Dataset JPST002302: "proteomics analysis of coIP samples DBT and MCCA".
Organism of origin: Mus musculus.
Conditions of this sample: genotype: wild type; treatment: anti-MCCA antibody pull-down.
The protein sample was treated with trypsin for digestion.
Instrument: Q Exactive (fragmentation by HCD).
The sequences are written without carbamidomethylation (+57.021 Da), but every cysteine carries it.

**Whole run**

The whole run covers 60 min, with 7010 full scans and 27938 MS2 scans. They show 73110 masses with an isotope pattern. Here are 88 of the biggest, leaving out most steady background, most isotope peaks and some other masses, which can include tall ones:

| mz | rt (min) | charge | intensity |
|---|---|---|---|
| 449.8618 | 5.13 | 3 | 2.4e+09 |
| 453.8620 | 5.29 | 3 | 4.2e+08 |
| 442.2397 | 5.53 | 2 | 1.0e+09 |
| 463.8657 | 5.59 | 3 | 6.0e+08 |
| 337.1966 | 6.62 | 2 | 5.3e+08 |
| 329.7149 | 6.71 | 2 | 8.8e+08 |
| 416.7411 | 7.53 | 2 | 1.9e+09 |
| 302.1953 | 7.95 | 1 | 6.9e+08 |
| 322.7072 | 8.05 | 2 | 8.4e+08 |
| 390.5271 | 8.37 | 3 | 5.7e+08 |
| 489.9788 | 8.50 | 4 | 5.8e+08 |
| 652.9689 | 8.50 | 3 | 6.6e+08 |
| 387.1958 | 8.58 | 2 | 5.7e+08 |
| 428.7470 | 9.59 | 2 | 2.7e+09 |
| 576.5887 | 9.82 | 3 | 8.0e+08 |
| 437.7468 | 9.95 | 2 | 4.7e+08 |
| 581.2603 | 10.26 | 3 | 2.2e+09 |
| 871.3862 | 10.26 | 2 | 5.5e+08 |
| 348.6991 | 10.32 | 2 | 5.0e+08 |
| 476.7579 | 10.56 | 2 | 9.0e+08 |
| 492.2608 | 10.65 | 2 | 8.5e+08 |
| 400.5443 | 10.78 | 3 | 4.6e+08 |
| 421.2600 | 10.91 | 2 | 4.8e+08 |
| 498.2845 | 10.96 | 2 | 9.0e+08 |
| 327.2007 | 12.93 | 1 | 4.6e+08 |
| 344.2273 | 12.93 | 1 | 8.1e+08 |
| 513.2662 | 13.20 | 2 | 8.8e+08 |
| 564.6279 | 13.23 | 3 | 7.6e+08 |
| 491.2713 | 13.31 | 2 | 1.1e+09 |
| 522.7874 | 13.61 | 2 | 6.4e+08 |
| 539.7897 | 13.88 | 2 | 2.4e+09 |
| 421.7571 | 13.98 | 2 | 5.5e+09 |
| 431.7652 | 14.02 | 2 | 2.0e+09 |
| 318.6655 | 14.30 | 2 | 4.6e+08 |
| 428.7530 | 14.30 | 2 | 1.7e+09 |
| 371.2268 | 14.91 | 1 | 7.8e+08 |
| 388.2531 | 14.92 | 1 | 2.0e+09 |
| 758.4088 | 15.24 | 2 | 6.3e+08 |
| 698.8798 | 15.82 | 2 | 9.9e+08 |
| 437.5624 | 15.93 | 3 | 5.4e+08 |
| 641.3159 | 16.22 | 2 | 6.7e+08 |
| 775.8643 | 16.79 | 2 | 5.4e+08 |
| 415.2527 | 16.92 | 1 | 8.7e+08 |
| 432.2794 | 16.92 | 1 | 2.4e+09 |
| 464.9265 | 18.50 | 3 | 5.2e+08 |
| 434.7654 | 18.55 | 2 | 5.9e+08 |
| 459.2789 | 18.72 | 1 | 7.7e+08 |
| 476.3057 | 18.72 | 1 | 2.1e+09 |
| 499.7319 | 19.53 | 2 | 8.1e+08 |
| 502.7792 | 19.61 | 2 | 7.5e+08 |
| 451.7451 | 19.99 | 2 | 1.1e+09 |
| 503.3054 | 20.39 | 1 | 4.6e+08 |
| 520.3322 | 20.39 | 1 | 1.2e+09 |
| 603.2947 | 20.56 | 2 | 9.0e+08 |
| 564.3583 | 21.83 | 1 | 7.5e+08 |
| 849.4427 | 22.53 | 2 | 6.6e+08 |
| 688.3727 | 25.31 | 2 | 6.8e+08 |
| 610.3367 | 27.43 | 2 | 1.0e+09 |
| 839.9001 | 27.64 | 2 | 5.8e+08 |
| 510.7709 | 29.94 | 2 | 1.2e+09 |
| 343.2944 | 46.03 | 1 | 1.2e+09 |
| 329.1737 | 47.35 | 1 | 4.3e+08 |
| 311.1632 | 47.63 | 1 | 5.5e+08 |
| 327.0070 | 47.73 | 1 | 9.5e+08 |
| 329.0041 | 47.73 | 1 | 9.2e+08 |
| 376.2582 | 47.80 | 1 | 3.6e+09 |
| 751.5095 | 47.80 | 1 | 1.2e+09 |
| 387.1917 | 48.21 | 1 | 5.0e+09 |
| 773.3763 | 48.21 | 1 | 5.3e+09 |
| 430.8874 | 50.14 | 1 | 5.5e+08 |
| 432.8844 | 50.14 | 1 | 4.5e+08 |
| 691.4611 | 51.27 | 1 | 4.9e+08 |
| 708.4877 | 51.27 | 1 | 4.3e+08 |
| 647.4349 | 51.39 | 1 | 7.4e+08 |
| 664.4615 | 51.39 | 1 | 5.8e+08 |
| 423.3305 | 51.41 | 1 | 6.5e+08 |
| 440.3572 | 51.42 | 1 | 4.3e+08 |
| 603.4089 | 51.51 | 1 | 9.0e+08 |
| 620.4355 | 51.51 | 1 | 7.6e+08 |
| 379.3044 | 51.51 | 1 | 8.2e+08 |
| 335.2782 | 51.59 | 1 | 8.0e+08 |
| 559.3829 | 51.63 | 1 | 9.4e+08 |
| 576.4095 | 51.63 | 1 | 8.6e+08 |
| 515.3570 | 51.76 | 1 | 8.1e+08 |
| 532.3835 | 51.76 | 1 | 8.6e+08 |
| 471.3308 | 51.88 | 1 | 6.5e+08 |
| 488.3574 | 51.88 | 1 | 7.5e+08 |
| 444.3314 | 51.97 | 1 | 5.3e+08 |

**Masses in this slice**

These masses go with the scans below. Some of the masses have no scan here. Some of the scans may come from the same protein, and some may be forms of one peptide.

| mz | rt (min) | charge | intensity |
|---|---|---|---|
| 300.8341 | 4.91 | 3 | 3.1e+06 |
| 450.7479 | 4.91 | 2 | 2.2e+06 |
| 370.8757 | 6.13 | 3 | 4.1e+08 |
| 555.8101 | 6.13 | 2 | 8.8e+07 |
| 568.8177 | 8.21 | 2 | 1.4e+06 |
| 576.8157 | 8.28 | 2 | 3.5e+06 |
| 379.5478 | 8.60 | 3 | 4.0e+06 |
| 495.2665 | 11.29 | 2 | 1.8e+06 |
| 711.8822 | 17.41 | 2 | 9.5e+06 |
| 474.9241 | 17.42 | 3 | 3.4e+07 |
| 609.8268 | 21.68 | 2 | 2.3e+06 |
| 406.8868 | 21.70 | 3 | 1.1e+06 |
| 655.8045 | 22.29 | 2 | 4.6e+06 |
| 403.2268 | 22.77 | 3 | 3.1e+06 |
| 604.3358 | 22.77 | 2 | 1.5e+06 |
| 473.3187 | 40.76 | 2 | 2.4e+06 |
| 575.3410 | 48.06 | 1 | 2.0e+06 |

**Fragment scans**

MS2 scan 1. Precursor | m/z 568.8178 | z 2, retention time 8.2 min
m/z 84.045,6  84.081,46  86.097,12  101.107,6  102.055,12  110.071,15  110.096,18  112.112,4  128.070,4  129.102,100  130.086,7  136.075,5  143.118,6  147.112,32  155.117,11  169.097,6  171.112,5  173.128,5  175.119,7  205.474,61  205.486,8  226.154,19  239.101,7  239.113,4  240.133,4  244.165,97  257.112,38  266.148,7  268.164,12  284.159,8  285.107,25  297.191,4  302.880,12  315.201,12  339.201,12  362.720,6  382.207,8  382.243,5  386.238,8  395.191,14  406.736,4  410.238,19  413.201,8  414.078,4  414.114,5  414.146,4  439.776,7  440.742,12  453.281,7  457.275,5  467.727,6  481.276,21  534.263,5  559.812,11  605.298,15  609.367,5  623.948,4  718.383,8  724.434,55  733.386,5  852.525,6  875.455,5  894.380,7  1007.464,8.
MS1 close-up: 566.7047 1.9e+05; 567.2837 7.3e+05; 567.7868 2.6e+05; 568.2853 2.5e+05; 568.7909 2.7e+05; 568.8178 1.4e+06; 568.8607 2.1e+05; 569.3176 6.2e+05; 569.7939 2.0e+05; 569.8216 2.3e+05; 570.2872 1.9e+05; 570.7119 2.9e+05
Peak identities:
  147.11 y1 +K
  244.17 y2 +P
  315.20 y3 +A
  386.24 y4 +A
  457.28 y5 +A
  724.43 y8 +PAV
  362.72 y8^2+
  852.53 y9 +K
  285.11 b2 +[Delta:H(2)C(2)]-EE
  413.20 b3 +K
  129.10 y1-H2O
  130.09 y1-NH3
  226.15 y2-H2O
  297.19 y3-H2O
  395.19 b3-H2O
  733.39 b7-H2O
  875.46 b9-H2O
  128.07 a1
  257.11 a2
  559.81 parent-H2O^2+
  240.13 int AAP
  268.16 int PAV
  339.20 int PAVA
  410.24 int PAVAA
  481.28 int PAVAAA
  84.05 imm(E-H2O)
  84.08 imm(K-NH3)
  101.11 imm(K)
  102.06 imm(E)
Possible identities:
#1 [Delta:H(2)C(2)]-EEKPAVAAAPK	high

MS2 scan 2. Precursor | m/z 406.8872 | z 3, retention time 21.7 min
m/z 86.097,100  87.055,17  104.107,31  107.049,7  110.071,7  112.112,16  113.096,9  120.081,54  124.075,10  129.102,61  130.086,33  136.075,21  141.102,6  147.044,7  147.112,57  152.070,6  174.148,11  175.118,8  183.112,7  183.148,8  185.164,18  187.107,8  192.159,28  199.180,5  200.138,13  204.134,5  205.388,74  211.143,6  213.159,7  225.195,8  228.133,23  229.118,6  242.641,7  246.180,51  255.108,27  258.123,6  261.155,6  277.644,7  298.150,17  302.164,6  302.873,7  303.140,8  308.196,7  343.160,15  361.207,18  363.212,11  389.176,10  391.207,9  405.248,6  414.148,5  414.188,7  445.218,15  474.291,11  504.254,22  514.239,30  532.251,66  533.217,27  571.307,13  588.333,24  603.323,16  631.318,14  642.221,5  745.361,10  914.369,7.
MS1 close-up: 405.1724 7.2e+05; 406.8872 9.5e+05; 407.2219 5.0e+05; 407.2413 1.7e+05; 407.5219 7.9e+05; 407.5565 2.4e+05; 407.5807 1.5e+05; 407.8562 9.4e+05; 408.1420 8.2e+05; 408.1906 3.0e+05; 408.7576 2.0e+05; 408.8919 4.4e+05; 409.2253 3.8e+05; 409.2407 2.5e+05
Peak identities:
  147.11 y1 +K
  246.18 y2 +V
  361.21 y3 +D
  474.29 y4 +L
  588.33 y5 +N
  298.15 b2 +[Delta:H(2)C(2)]-DR
  445.22 b3 +F
  532.25 b4 +S
  631.32 b5 +V
  745.36 b6 +N
  129.10 y1-H2O
  130.09 y1-NH3
  571.31 y5-NH3
  514.24 b4-H2O
  504.25 a4
  603.32 a5
  187.11 int SV
  200.14 int NL-CO
  228.13 int NL
  229.12 int LD
  343.16 int NLD
  391.21 int RFS
  86.10 imm(L/I)
  87.06 imm(N)
  120.08 imm(F)
Possible identities:
#1 [Delta:H(2)C(2)]-DRFSVNLDVK	high

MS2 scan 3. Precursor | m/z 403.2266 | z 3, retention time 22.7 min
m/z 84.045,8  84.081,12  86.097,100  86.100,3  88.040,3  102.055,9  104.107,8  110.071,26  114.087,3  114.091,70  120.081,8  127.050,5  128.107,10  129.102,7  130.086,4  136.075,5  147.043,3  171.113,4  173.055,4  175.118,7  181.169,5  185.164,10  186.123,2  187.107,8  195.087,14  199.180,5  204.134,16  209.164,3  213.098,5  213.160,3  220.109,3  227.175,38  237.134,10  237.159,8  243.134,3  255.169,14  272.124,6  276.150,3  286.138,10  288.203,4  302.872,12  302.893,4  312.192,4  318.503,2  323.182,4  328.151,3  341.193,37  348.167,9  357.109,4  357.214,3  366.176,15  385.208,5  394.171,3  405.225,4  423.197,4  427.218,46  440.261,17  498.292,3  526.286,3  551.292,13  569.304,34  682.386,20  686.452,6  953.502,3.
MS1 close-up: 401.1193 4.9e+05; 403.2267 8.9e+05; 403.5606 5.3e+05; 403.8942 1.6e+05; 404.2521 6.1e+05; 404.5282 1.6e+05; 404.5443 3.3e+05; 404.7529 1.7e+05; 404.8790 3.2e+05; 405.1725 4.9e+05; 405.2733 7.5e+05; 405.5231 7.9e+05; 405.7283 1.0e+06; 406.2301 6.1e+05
Peak identities:
  204.13 y2 +GK
  341.19 y3 +H
  440.26 y4 +V
  569.30 y5 +E
  682.39 y6 +I
  953.50 y9 +GDV
  318.50 y9^3+
  255.17 b2 +[Acetyl]-VL
  312.19 b3 +G
  427.22 b4 +D
  526.29 b5 +V
  129.10 y1-H2O
  130.09 y1-NH3
  186.12 y2-H2O
  187.11 y2-NH3
  323.18 y3-H2O
  551.29 y5-H2O
  276.15 y5-H2O^2+
  237.16 b2-H2O
  114.09 a1
  227.18 a2
  498.29 a5
  171.11 int LG
  173.06 int GD
  185.16 int VI-CO
  195.09 int HG
  213.16 int VI
  237.13 int VH
  243.13 int IE
  272.12 int GDV
  286.14 int LGD
  348.17 int EVH-H2O
  366.18 int EVH
  385.21 int LGDV
  423.20 int EVHG
  84.05 imm(E-H2O)
  84.08 imm(K-NH3)
  86.10 imm(L/I)
  88.04 imm(D)
  102.06 imm(E)
  110.07 imm(H)
Possible identities:
#1 [Acetyl]-VLGDVIEVHGK	high

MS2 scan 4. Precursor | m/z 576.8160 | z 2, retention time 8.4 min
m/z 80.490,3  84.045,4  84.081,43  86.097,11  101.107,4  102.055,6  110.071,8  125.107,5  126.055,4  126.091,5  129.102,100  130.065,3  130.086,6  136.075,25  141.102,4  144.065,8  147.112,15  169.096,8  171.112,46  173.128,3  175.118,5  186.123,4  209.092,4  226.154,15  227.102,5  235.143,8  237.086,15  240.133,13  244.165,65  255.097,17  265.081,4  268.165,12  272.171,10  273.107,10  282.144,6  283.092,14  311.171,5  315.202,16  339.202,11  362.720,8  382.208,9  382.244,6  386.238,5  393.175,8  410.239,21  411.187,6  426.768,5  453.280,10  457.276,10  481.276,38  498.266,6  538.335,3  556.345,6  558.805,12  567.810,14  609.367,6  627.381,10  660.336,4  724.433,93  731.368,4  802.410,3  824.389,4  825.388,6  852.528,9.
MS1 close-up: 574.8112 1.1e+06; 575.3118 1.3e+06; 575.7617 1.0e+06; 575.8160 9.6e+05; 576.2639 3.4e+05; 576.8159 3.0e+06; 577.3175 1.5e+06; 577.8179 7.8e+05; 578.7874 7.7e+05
Relative to scan 1, the neutral mass is about 16.00 Da heavier. The peaks in common include scan 1's y1, y2, y3, y4, y5, y8, y8^2+ and y9.
Peak identities:
  147.11 y1 +K
  244.17 y2 +P
  315.20 y3 +A
  386.24 y4 +A
  457.28 y5 +A
  556.35 y6 +V
  627.38 y7 +A
  724.43 y8 +P
  362.72 y8^2+
  852.53 y9 +K
  426.77 y9^2+
  129.10 y1-H2O
  130.09 y1-NH3
  226.15 y2-H2O
  283.09 b2-H2O
  411.19 b3-H2O
  144.07 a1
  273.11 a2
  567.81 parent-H2O^2+
  240.13 int AAP
  268.17 int PAV
  311.17 int AAAP
  339.20 int PAVA
  410.24 int PAVAA
  481.28 int PAVAAA
  84.05 imm(E-H2O)
  84.08 imm(K-NH3)
  101.11 imm(K)
  102.06 imm(E)
Possible identities:
#1 [Acetyl]-EEKPAVAAAPK	moderate

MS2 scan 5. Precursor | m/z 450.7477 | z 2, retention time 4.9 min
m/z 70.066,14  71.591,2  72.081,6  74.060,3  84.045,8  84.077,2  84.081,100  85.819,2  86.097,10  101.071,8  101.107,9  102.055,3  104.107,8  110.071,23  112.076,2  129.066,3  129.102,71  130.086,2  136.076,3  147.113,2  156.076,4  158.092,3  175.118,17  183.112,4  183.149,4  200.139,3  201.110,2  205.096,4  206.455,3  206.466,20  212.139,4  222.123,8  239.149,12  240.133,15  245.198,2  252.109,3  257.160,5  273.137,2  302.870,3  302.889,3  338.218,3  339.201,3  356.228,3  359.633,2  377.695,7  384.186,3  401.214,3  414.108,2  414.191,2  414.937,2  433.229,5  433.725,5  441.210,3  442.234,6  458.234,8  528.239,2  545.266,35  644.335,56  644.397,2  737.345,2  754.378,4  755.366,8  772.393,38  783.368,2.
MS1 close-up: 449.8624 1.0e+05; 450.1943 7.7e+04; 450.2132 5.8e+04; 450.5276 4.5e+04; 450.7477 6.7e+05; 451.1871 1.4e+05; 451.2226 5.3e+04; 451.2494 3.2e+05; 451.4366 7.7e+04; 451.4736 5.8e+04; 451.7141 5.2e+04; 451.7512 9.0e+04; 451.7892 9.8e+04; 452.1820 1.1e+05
Peak identities:
  175.12 y1 +R
  401.21 y3 +PE
  458.23 y4 +G
  545.27 y5 +S
  273.14 y5^2+
  644.34 y6 +V
  772.39 y7 +Q
  257.16 b2 +KQ
  356.23 b3 +V
  158.09 y1-NH3
  384.19 y3-NH3
  441.21 y4-NH3
  528.24 y5-NH3
  754.38 y7-H2O
  755.37 y7-NH3
  377.70 y7-H2O^2+
  239.15 b2-H2O
  240.13 b2-NH3
  338.22 b3-H2O
  339.20 b3-NH3
  101.11 a1
  442.23 parent-NH3^2+
  70.07 imm(P)
  72.08 imm(V)
  84.05 imm(E-H2O)
  84.08 imm(K-NH3)
  101.07 imm(Q)
  102.06 imm(E)
Possible identities:
#1 KQVSGPER	very high

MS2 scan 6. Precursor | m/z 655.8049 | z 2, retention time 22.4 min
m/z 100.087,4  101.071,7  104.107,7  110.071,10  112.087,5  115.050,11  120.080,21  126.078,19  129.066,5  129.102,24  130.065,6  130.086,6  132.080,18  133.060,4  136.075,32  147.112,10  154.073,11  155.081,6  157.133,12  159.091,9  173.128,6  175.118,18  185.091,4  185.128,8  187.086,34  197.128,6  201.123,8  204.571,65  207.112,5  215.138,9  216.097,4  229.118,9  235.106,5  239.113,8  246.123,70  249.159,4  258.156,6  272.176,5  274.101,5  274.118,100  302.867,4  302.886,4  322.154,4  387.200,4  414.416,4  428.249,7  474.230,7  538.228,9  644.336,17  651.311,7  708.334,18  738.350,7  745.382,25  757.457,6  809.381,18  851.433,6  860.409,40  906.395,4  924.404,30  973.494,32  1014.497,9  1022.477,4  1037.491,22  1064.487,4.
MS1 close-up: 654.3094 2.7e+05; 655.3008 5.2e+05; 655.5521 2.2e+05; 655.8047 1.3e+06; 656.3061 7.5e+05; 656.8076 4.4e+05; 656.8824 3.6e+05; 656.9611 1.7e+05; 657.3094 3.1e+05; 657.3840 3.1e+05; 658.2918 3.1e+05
Peak identities:
  175.12 y1 +R
  322.15 y2 +M[Oxidation]
  538.23 y4 +SE
  651.31 y5 +L
  708.33 y6 +G
  809.38 y7 +T
  924.40 y8 +D
  1037.49 y9 +I
  274.12 b2 +SW
  387.20 b3 +I
  860.41 b8
  258.16 y2-CH4SO
  474.23 y4-CH4SO
  644.34 y6-CH4SO
  745.38 y7-CH4SO
  906.40 y8-H2O
  973.49 y9-CH4SO
  246.12 a2
  274.10 int DTG
  112.09 imm(R-NH3)
  159.09 imm(W)
Possible identities:
#1 SWIDTGLSEM[Oxidation]R	very high

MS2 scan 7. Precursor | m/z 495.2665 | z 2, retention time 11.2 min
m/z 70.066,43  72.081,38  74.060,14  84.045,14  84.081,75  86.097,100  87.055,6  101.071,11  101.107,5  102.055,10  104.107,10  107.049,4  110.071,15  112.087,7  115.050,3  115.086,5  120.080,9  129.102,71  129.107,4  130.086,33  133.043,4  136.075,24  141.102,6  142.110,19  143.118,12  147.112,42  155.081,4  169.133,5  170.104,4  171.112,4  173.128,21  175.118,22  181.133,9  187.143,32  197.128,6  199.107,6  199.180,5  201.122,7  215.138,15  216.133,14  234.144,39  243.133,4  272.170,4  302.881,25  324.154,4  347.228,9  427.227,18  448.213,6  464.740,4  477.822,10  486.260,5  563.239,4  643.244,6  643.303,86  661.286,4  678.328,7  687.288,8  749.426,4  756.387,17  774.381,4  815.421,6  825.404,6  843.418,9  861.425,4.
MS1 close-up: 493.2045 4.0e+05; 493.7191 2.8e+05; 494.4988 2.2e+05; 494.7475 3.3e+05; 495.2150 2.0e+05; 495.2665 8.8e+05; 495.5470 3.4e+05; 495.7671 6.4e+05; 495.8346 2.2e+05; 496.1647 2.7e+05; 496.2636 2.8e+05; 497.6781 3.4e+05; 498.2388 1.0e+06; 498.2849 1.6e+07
Peak identities:
  147.11 y1 +K
  234.14 y2 +S
  347.23 y3 +L
  678.33 y6 +DTD
  427.23 b3 +[Acetyl]-RID
  643.30 b5 +TD
  756.39 b6 +L
  843.42 b7 +S
  129.10 y1-H2O
  130.09 y1-NH3
  216.13 y2-H2O
  774.38 y7-NH3
  825.40 b7-H2O
  815.42 a7
  486.26 parent-H2O^2+
  74.06 imm(T)
  84.08 imm(K-NH3)
  86.10 imm(L/I)
  101.11 imm(K)
  112.09 imm(R-NH3)
Possible identities:
#1 [Acetyl]-RIDTDLSK	moderate

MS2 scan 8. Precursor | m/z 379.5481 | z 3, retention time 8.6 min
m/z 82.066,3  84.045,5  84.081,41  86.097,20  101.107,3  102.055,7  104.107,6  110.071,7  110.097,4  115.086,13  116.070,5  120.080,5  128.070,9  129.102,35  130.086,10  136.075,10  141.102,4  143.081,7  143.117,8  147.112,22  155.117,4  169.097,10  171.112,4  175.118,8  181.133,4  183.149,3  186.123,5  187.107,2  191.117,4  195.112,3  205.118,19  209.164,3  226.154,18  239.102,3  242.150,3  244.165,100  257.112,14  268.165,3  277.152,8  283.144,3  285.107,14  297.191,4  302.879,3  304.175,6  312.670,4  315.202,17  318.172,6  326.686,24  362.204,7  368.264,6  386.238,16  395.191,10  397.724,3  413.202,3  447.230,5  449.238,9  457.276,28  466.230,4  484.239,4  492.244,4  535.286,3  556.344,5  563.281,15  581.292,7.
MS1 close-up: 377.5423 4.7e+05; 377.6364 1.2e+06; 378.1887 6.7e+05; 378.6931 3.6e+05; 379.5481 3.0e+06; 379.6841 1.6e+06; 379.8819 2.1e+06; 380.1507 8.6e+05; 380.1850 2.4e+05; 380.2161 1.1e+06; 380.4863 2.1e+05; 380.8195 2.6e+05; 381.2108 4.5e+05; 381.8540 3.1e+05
Same neutral mass as scan 1, at another charge and at about the same time. Shared peaks include scan 1's b2, b3, y1, y2, y3, y4 and y5.
Peak identities:
  147.11 y1 +K
  244.17 y2 +P
  315.20 y3 +A
  386.24 y4 +A
  457.28 y5 +A
  556.34 y6 +V
  242.15 y8^3+ +PA
  285.11 b2 +[Delta:H(2)C(2)]-EE
  413.20 b3 +K
  581.29 b5 +PA
  129.10 y1-H2O
  130.09 y1-NH3
  226.15 y2-H2O
  297.19 y3-H2O
  395.19 b3-H2O
  492.24 b4-H2O
  563.28 b5-H2O
  128.07 a1
  257.11 a2
  115.09 int AA-CO
  141.10 int PA-CO
  143.08 int AA
  143.12 int AV-CO
  169.10 int PA
  171.11 int AV
  268.17 int PAV
  84.05 imm(E-H2O)
  84.08 imm(K-NH3)
  101.11 imm(K)
  102.06 imm(E)
Possible identities:
#1 [Delta:H(2)C(2)]-EEKPAVAAAPK	high

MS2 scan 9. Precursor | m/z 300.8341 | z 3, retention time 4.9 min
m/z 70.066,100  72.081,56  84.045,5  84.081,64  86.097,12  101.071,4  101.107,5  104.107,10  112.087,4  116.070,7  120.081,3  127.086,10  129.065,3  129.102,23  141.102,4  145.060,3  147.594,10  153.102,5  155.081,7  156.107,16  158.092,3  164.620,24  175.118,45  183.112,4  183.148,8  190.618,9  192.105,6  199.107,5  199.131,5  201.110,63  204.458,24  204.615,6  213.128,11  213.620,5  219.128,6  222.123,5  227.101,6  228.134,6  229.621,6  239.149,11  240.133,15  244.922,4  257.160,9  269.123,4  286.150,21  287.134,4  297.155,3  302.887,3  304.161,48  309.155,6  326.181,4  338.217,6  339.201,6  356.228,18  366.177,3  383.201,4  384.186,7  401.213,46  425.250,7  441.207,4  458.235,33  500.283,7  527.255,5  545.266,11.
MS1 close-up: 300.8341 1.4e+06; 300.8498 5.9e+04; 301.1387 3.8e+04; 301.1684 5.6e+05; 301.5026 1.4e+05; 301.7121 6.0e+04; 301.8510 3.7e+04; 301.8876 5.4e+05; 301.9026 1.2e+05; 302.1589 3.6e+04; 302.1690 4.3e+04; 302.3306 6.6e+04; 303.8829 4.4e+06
The same neutral mass as scan 5, in a different charge state and at about the same time. Shared peaks include scan 5's b2, b3, y1, y3, y4 and y5.
Peak identities:
  175.12 y1 +R
  304.16 y2 +E
  401.21 y3 +P
  201.11 y3^2+
  458.24 y4 +G
  229.62 y4^2+
  545.27 y5 +S
  257.16 b2 +KQ
  356.23 b3 +V
  500.28 b5 +SG
  158.09 y1-NH3
  286.15 y2-H2O
  287.13 y2-NH3
  383.20 y3-H2O
  384.19 y3-NH3
  192.11 y3-H2O^2+
  441.21 y4-NH3
  527.26 y5-H2O
  239.15 b2-H2O
  240.13 b2-NH3
  120.08 b2-H2O^2+
  338.22 b3-H2O
  339.20 b3-NH3
  425.25 b4-H2O
  213.13 b4-H2O^2+
  213.62 b4-NH3^2+
  101.11 a1
  127.09 int GP-CO
  145.06 int SG
  155.08 int GP
  199.11 int PE-CO
  227.10 int PE
  228.13 int QV
  70.07 imm(P)
  72.08 imm(V)
  84.05 imm(E-H2O)
  84.08 imm(K-NH3)
  101.07 imm(Q)
  112.09 imm(R-NH3)
Possible identities:
#1 KQVSGPER	very high

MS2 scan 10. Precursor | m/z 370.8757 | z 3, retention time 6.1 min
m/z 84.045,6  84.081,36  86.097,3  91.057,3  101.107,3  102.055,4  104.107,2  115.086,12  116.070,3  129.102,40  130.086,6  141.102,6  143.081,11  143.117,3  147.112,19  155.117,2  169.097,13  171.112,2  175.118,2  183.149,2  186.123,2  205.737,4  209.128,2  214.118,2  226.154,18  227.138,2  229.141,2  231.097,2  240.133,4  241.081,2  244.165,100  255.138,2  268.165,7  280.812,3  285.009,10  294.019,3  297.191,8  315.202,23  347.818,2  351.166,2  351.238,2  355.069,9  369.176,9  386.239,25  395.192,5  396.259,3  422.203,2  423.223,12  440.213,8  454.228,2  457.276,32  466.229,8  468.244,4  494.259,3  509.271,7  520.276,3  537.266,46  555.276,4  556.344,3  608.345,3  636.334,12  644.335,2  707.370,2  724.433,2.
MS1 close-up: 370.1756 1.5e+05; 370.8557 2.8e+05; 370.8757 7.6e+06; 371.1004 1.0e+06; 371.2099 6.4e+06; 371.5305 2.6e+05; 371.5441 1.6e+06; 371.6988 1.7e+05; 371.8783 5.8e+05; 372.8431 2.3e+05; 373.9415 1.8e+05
Relative to scan 1, this peptide measures about 26.02 Da lighter. Shared peaks include scan 1's y1, y2, y3, y4, y5 and y8.
Peak identities:
  147.11 y1 +K
  244.17 y2 +P
  315.20 y3 +A
  386.24 y4 +A
  457.28 y5 +A
  229.14 y5^2+
  556.34 y6 +V
  724.43 y8 +PA
  555.28 b5
  129.10 y1-H2O
  130.09 y1-NH3
  226.15 y2-H2O
  227.14 y2-NH3
  297.19 y3-H2O
  241.08 b2-H2O
  369.18 b3-H2O
  466.23 b4-H2O
  537.27 b5-H2O
  636.33 b6-H2O
  707.37 b7-H2O
  102.06 a1
  231.10 a2
  115.09 int AA-CO
  141.10 int PA-CO
  143.08 int AA
  143.12 int AV-CO
  169.10 int PA
  171.11 int AV
  214.12 int AAA
  240.13 int AAP
  268.17 int PAV
  396.26 int KPAV
  84.05 imm(E-H2O)
  84.08 imm(K-NH3)
  101.11 imm(K)
Possible identities:
#1 EEKPAVAAAPK	very high

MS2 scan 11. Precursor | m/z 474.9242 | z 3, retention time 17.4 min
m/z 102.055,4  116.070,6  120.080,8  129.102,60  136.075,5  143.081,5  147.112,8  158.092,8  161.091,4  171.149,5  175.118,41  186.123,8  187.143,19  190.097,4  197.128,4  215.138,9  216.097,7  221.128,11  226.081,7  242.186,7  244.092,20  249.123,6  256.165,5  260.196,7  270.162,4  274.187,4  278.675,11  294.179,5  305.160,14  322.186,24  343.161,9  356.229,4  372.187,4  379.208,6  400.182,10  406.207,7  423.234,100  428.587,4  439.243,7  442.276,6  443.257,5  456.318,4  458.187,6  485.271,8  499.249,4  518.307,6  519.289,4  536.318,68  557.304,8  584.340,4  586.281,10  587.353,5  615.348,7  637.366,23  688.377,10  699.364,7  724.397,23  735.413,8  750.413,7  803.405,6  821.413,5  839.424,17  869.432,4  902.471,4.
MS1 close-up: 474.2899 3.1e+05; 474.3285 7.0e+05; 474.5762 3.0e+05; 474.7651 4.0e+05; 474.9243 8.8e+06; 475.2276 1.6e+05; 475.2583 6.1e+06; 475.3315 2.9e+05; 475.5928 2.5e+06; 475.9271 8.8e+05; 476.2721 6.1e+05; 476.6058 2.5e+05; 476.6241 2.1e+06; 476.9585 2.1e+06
Peak identities:
  175.12 y1 +R
  322.19 y2 +F
  423.23 y3 +T
  536.32 y4 +L
  637.37 y5 +T
  724.40 y6 +S
  839.42 y7 +D
  242.19 b2 +IK
  356.23 b3 +N
  485.27 b4 +E
  584.34 b5 +V
  699.36 b6 +D
  158.09 y1-NH3
  305.16 y2-NH3
  406.21 y3-NH3
  518.31 y4-H2O
  519.29 y4-NH3
  821.41 y7-H2O
  869.43 b8-H2O
  187.14 int TL-CO
  197.13 int TL-H2O
  215.14 int TL
  216.10 int NE-CO
  221.13 int TF-CO
  226.08 int NE-H2O
  244.09 int NE
  249.12 int TF
  343.16 int NEV
  372.19 int KNE
  458.19 int NEVD
  102.06 imm(E)
  120.08 imm(F)
Possible identities:
#1 IKNEVDSTLTFR	high

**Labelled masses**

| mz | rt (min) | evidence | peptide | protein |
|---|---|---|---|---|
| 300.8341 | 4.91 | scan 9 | KQVSGPER | Cryab |
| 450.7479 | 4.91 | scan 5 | KQVSGPER | Cryab |
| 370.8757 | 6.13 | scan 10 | EEKPAVAAAPK | Cryab |
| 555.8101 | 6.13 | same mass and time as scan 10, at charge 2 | EEKPAVAAAPK | Cryab |
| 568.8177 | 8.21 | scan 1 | [Delta:H(2)C(2)]-EEKPAVAAAPK | Cryab |
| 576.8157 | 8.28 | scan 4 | [Acetyl]-EEKPAVAAAPK (uncertain) | Cryab, if the peptide is right |
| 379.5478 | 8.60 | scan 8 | [Delta:H(2)C(2)]-EEKPAVAAAPK | Cryab |
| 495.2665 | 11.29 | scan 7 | [Acetyl]-RIDTDLSK (uncertain) | Sdhb, if the peptide is right |
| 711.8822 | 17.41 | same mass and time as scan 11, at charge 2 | IKNEVDSTLTFR | Sdhb |
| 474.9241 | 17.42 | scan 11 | IKNEVDSTLTFR | Sdhb |
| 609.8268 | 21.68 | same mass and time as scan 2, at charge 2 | [Delta:H(2)C(2)]-DRFSVNLDVK | Cryab |
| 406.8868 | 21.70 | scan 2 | [Delta:H(2)C(2)]-DRFSVNLDVK | Cryab |
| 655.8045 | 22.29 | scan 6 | SWIDTGLSEM[Oxidation]R | Cryab |
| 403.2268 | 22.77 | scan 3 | [Acetyl]-VLGDVIEVHGK | Cryab |
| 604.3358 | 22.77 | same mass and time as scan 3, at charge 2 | [Acetyl]-VLGDVIEVHGK | Cryab |
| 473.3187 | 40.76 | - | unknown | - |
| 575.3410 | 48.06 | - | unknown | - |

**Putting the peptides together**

- Scans 1, 2, 3, 5, 6, 8, 9 and 10: 5 peptides of Alpha-crystallin B chain (Cryab, P23927). These scans cover residues 59-69, 73-82, 93-103, 150-157 and 164-174 of its 175 residues. Scan 4 may belong here too.